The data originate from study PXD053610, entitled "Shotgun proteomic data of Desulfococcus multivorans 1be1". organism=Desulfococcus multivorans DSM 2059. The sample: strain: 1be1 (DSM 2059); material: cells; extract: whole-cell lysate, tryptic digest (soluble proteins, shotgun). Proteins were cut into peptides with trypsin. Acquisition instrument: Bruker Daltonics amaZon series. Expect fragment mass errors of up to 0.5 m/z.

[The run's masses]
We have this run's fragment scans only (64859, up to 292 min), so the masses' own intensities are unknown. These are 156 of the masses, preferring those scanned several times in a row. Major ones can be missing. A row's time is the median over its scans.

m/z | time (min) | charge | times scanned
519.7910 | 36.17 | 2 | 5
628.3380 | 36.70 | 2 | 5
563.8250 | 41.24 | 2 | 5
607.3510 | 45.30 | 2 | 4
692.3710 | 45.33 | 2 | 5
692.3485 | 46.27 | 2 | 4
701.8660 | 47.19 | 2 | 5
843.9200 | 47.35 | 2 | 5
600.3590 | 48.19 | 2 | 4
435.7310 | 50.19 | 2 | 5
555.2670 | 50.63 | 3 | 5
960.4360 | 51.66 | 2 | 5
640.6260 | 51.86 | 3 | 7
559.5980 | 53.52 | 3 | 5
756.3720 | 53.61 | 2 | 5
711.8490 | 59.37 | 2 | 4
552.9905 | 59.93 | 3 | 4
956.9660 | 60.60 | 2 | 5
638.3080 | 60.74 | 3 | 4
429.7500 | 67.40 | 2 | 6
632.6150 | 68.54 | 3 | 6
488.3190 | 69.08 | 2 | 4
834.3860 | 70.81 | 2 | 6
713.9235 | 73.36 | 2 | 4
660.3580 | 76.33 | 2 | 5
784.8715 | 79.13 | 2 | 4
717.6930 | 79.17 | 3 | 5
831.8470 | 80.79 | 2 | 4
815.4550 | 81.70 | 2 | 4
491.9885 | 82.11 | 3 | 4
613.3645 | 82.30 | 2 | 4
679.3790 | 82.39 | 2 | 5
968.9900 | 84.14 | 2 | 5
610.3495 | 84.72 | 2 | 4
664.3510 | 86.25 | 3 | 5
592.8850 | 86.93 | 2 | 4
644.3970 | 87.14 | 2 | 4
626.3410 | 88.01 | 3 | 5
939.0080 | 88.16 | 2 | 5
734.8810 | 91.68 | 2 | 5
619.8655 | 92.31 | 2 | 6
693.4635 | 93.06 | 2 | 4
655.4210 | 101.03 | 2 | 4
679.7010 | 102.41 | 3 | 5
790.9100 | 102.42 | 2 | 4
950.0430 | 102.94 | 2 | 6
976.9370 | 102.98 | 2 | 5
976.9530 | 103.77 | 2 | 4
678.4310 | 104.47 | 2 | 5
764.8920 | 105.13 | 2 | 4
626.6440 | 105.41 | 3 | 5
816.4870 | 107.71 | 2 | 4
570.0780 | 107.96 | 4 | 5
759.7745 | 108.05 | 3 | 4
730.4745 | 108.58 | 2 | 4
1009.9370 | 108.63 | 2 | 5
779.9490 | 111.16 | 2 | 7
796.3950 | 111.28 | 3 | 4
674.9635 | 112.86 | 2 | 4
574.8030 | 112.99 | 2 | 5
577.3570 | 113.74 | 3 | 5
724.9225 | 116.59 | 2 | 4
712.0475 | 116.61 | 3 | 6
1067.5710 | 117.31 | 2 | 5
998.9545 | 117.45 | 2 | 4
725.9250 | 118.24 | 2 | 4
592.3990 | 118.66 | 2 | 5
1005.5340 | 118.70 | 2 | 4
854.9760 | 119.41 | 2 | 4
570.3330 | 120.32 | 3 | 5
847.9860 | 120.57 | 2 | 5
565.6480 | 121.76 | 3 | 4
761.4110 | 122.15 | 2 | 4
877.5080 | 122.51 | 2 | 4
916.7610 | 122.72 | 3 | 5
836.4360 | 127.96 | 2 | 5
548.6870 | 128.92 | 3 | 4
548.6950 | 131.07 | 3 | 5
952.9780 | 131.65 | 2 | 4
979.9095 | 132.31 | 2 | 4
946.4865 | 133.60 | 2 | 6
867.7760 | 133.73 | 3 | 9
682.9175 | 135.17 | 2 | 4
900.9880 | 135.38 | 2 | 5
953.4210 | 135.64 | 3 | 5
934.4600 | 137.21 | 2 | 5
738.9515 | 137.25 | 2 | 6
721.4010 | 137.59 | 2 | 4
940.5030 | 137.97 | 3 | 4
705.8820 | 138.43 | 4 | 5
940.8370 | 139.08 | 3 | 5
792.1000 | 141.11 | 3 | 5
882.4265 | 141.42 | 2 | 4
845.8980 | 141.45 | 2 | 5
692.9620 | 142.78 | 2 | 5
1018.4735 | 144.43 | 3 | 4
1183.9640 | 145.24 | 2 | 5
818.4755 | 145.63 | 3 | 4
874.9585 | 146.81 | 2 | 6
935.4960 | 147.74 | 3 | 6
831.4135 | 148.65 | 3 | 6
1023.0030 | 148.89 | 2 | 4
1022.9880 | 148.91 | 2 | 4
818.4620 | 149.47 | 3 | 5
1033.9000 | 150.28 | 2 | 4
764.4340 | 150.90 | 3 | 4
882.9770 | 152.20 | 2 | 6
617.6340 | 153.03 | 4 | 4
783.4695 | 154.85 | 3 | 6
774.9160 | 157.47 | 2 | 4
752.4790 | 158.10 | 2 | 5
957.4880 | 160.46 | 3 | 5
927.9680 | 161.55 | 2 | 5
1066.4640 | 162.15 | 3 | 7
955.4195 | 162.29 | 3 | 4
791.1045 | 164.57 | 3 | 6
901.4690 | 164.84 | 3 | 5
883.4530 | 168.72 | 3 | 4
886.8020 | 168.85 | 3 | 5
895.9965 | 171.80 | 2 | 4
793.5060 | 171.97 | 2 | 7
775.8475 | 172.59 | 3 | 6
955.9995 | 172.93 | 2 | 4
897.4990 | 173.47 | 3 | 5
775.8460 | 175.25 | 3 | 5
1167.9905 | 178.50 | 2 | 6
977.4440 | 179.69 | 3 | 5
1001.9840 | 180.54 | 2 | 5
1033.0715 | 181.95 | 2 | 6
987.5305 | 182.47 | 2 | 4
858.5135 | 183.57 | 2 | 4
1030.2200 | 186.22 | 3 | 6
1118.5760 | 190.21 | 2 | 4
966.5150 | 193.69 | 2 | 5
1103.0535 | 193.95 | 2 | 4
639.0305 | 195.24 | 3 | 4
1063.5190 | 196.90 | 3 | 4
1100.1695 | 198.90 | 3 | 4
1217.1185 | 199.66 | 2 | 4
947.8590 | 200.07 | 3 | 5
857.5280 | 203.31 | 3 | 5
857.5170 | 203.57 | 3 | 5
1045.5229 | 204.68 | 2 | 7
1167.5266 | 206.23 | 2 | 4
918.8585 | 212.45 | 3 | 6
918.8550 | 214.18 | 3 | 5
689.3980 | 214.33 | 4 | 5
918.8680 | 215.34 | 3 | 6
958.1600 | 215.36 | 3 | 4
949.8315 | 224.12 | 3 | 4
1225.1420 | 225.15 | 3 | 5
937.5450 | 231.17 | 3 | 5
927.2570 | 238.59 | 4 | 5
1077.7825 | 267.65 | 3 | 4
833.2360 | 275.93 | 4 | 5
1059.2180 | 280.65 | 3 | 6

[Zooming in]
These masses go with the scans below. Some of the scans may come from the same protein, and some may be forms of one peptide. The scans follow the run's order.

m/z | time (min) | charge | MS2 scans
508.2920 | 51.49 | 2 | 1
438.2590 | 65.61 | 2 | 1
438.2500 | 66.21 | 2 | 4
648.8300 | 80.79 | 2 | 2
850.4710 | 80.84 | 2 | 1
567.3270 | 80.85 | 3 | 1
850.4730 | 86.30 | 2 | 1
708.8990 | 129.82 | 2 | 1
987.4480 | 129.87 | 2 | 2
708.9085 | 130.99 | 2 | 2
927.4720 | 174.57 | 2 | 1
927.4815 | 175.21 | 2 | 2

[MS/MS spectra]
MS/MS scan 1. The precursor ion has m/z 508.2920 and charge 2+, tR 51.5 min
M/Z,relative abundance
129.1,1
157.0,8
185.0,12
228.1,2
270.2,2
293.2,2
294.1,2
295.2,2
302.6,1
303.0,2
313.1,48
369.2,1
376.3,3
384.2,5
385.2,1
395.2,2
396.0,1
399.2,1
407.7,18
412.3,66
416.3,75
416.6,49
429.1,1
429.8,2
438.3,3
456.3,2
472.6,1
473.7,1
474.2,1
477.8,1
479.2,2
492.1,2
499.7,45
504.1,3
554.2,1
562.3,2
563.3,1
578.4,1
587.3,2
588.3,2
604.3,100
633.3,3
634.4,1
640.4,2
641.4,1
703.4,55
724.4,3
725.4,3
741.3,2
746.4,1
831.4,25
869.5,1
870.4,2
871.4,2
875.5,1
Explained peaks: 157.0 = a2+; 185.0 = b2+; 313.1 = b3+; 376.3 = y3+; 384.2 = a4+; 407.7 = y7-H2O++ or y7-NH3++; 412.3 = b4+; 416.3 = y7++; 587.3 = y5-NH3+; 604.3 = y5+; 703.4 = y6+; 724.4 = b7-NH3+; 831.4 = y7+
Suggested sequence: AIQVPMTQK, very high

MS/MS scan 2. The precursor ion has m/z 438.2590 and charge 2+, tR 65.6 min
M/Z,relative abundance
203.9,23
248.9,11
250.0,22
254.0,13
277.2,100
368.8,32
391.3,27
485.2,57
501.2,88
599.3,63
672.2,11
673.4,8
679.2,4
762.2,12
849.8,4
Explained peaks: 203.9 = y2+; 248.9 = a2+; 277.2 = b2+; 391.3 = b3+; 485.2 = y5+; 599.3 = y6+; 672.2 = b6+; 762.2 = y7+
Suggested sequence: IYNPLAGK, very high

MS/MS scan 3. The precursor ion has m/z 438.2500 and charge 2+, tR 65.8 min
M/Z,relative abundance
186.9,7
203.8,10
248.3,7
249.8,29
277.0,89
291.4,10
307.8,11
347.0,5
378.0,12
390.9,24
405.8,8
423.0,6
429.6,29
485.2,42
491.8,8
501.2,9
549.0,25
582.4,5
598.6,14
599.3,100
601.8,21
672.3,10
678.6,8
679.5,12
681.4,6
The same precursor as scan 2 and at about the same time. Shared peaks include that scan's b2+, b6+, y5+ and y6+.
Explained peaks: 186.9 = y2-NH3+; 277.0 = b2+; 485.2 = y5+; 582.4 = y6-NH3+; 599.3 = y6+; 672.3 = b6+
Suggested sequence: IYNPLAGK, very high

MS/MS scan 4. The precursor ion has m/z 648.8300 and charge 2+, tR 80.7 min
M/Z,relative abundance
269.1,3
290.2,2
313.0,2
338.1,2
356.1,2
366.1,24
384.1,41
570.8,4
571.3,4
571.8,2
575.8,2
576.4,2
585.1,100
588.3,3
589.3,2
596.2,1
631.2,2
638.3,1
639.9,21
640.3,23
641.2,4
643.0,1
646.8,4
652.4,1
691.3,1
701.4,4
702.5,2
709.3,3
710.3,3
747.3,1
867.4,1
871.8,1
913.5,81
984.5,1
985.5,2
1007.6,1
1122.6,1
Explained peaks: 290.2 = y2+; 313.0 = b4+; 356.1 = a5+; 366.1 = b5-H2O+; 384.1 = b5+; 571.3 = y5-NH3+; 575.8 = y11-H2O++; 585.1 = y11++; 588.3 = y5+; 596.2 = b7+; 639.9 = p-H2O++; 691.3 = b8-H2O+; 701.4 = y6+; 702.5 = y6+ M+1; 709.3 = b8+; 913.5 = y8+; 1007.6 = b11+
Suggested sequence: GAPSAPDLNALDR, very high

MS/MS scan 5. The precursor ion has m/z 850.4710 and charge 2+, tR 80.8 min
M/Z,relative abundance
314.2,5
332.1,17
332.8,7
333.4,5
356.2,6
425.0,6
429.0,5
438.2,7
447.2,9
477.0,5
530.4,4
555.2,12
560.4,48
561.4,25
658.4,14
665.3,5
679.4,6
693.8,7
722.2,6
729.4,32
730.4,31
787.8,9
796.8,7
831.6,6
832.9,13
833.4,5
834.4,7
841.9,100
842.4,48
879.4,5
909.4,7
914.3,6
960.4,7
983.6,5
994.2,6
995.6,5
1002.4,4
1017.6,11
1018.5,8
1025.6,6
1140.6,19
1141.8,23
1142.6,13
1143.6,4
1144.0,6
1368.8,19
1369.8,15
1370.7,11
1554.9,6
Explained peaks: 314.2 = b3+; 447.2 = y4+; 555.2 = b6+; 560.4 = y5+; 658.4 = y6-NH3+ or y13++; 729.4 = y15++; 841.9 = p-H2O++; 842.4 = p-NH3++; 909.4 = b10-NH3+; 960.4 = y9+; 1017.6 = y10+; 1018.5 = y10+ M+1; 1025.6 = b11+; 1140.6 = b12+; 1368.8 = b14+
Suggested sequence: IEAAGLQGSVVDIDGKK, very high

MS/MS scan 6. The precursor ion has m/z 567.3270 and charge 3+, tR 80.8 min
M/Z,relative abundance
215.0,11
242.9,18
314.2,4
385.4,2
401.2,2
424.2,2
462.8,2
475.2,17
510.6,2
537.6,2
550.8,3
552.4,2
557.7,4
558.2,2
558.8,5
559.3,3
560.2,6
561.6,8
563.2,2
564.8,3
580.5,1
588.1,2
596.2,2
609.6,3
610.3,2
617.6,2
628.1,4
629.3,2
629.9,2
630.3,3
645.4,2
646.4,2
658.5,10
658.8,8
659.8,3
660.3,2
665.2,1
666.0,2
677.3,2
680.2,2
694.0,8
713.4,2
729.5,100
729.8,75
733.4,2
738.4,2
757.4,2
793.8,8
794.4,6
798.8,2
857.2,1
Explained peaks: 215.0 = a2+; 242.9 = b2+; 560.2 = y5+; 629.9 = y12++; 658.5 = y13++; 694.0 = y14++; 713.4 = b15++; 729.5 = y15++; 793.8 = y16++
Suggested sequence: IEAAGLQGSVVDIDGKK, high

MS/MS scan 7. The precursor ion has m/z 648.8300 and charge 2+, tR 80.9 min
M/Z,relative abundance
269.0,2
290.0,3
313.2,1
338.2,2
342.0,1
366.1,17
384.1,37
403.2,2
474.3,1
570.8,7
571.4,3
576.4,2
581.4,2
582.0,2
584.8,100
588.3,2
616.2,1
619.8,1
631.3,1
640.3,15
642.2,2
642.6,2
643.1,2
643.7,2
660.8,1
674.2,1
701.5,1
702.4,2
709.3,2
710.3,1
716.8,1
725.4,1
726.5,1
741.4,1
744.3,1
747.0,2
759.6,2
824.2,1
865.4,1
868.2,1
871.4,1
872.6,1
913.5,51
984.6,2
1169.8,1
The same precursor as scan 4 and at about the same time. Shared peaks include that scan's b5+, b8+, y2+, y5+, y8+ and y11++.
Explained peaks: 290.0 = y2+; 366.1 = b5-H2O+; 384.1 = b5+; 571.4 = y5-NH3+; 584.8 = y11++; 588.3 = y5+; 709.3 = b8+; 913.5 = y8+; 984.6 = y9+
Suggested sequence: GAPSAPDLNALDR, very high

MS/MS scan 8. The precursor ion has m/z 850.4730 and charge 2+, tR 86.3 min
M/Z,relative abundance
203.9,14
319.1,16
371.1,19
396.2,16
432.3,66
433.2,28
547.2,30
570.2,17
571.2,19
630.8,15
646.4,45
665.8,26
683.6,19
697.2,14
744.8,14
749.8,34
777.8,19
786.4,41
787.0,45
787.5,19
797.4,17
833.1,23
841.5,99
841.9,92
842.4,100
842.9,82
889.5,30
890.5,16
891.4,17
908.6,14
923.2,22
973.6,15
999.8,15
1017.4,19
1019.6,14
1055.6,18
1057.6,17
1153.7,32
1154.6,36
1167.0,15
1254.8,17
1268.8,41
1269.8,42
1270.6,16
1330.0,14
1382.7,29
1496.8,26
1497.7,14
Explained peaks: 203.9 = y2+; 319.1 = y3+; 371.1 = b3+; 432.3 = y4+; 547.2 = y5+; 570.2 = b6+; 646.4 = y6+; 683.6 = b7+; 786.4 = y16++; 841.5 = p-H2O++; 842.4 = p-NH3++; 889.5 = y9+; 890.5 = y9+ M+1; 1017.4 = y10+; 1153.7 = b12+; 1268.8 = b13+; 1496.8 = b15+; 1497.7 = b15+ M+1
Suggested sequence: KIEAAGLQGSVVDIDGK, very high

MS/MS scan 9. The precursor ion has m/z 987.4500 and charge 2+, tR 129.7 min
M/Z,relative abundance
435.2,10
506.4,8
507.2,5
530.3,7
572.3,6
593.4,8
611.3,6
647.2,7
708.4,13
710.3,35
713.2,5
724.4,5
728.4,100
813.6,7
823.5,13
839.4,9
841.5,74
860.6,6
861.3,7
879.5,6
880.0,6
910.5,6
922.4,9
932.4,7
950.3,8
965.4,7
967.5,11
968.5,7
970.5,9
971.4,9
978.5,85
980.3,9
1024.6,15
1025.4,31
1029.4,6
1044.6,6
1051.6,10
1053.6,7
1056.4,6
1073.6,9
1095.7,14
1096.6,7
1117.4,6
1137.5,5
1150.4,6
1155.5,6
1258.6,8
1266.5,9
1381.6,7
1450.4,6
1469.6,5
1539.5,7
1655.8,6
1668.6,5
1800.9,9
Explained peaks: 435.2 = y3+; 506.4 = y4+; 593.4 = y5+; 647.2 = b6+; 708.4 = y6+; 839.4 = y7+; 861.3 = b8-H2O+; 910.5 = y8+; 922.4 = a9+; 932.4 = b9-H2O+; 950.3 = b9+; 967.5 = y9+; 968.5 = y9+ M+1; 978.5 = p-H2O++; 1024.6 = y10+; 1095.7 = y11+; 1096.6 = y11+ M+1; 1117.4 = b12-H2O+; 1266.5 = b13+; 1381.6 = b14+; 1539.5 = b16+; 1668.6 = b17-H2O+
Suggested sequence: SESETLTMAGGAMDSAFIR, very high

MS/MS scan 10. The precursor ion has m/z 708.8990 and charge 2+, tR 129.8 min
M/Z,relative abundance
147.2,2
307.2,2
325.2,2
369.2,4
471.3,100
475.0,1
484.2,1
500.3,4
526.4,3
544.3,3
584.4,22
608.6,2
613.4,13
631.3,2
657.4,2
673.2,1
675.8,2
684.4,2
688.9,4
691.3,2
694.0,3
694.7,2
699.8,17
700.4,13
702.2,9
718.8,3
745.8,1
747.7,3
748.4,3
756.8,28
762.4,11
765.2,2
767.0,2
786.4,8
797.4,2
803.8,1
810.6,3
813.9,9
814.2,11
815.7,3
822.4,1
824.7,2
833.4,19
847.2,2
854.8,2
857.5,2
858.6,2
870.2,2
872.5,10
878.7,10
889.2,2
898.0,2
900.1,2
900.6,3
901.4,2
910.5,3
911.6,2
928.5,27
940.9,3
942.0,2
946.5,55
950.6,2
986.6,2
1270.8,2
Explained peaks: 471.3 = y4+; 526.4 = b5-H2O+; 544.3 = b5+; 584.4 = y5+; 613.4 = b6-H2O+; 631.3 = b6+; 684.4 = b7-H2O+; 699.8 = p-H2O++; 702.2 = b7+; 786.4 = y7+; 833.4 = b8+; 928.5 = b9-H2O+; 946.5 = b9+
Suggested sequence: TVETLSAMIPNLK, high

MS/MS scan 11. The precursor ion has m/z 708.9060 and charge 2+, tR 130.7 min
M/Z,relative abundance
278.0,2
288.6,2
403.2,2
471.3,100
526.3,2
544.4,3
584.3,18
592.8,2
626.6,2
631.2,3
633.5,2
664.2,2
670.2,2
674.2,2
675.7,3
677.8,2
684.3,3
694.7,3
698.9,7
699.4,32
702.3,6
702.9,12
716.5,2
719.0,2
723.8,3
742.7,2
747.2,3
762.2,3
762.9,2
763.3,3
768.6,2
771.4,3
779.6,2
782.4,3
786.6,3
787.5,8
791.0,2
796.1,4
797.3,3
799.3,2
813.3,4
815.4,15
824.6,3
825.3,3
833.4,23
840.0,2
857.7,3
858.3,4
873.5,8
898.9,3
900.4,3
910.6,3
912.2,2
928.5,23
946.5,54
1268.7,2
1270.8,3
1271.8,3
Same precursor as scan 10. The peaks in common include that scan's b6+, b7+, b8+, b9+, y4+, y5+ and y7+.
Explained peaks: 471.3 = y4+; 526.3 = b5-H2O+; 584.3 = y5+; 631.2 = b6+; 684.3 = b7-H2O+; 702.3 = b7+; 786.6 = y7+; 815.4 = b8-H2O+; 833.4 = b8+; 873.5 = y8+; 928.5 = b9-H2O+; 946.5 = b9+; 1270.8 = b12+
Suggested sequence: TVETLSAMIPNLK, high

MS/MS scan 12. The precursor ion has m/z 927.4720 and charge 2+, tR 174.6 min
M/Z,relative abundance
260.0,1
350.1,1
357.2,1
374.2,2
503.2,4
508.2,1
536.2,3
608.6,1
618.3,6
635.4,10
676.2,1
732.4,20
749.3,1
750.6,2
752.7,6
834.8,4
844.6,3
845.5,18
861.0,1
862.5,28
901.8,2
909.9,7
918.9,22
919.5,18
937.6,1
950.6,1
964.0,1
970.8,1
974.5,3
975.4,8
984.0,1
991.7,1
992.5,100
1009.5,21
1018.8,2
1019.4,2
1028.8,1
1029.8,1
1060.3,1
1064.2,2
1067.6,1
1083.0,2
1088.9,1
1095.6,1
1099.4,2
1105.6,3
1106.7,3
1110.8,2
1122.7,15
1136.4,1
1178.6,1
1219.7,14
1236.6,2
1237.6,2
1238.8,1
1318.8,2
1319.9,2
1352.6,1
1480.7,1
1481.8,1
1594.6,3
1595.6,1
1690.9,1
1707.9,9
Explained peaks: 374.2 = y3+; 503.2 = y4+; 536.2 = b4+; 618.3 = y5+; 635.4 = b5+; 732.4 = y6+ or b6-NH3+; 834.8 = y13++; 844.6 = b7-H2O+; 845.5 = y7+; 862.5 = b7+; 974.5 = y8-H2O+; 975.4 = y8-NH3+; 992.5 = y8+; 1009.5 = b8+; 1122.7 = b9+; 1219.7 = y10+; 1236.6 = b10+; 1594.6 = b13+; 1595.6 = b13+ M+1; 1707.9 = b14+
Suggested sequence: ADYWVNIFLNDENLK, very high

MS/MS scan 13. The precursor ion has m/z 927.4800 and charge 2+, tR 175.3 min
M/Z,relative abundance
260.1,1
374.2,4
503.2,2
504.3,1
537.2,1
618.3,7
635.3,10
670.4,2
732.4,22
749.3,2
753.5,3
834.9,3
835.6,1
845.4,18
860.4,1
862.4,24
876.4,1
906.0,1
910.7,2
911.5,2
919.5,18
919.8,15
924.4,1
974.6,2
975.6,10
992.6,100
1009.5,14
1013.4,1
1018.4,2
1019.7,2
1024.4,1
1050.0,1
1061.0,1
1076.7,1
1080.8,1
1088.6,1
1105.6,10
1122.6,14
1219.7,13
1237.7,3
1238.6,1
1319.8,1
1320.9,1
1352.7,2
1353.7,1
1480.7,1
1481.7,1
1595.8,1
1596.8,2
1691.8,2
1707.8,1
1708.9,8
Same precursor as scan 12. Shared peaks include scan 12's b14+, y3+, y4+, y5+, y7+, y8+, y10+ and y13++.
Explained peaks: 374.2 = y3+; 503.2 = y4+; 618.3 = y5+; 635.3 = b5+; 732.4 = y6+; 834.9 = y13++; 845.4 = y7+; 862.4 = b7+; 975.6 = y8-NH3+; 992.6 = y8+; 1009.5 = b8+; 1105.6 = y9+; 1122.6 = b9+; 1219.7 = y10+; 1480.7 = b12+; 1481.7 = b12+ M+1; 1707.8 = b14+
Suggested sequence: ADYWVNIFLNDENLK, very high

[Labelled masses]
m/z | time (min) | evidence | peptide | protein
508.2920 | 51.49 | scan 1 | AIQVPMTQK | Uncharacterized protein (S7V0X4)
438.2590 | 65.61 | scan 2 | IYNPLAGK | Uncharacterized protein (S7V0X4)
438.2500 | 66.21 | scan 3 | IYNPLAGK | Uncharacterized protein (S7V0X4)
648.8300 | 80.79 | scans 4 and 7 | GAPSAPDLNALDR | Beta-lactamase domain protein (S7VFL1)
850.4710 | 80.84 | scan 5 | IEAAGLQGSVVDIDGKK | Uncharacterized protein (S7V0X4)
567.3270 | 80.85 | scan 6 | IEAAGLQGSVVDIDGKK | Uncharacterized protein (S7V0X4)
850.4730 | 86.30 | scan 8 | KIEAAGLQGSVVDIDGK | Uncharacterized protein (S7V0X4)
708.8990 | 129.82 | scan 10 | TVETLSAMIPNLK | Beta-lactamase domain protein (S7VFL1)
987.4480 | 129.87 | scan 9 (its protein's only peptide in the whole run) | SESETLTMAGGAMDSAFIR | GatB/YqeY domain-containing protein (S7V9H5) (rests on one peptide)
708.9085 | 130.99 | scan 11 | TVETLSAMIPNLK | Beta-lactamase domain protein (S7VFL1)
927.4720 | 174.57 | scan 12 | ADYWVNIFLNDENLK | Uncharacterized protein (S7V0X4)
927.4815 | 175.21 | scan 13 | ADYWVNIFLNDENLK | Uncharacterized protein (S7V0X4)

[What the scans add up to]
- Scans 1, 2, 3, 5, 6, 8, 12 and 13: 5 peptides of Uncharacterized protein (dsmv_2412, S7V0X4). These scans cover residues 2-43 and 93-100 of its 107 residues.
- Scans 4, 7, 10 and 11: 2 peptides of Beta-lactamase domain protein (dsmv_1269, S7VFL1). These scans cover residues 342-354 and 365-377 of its 392 residues.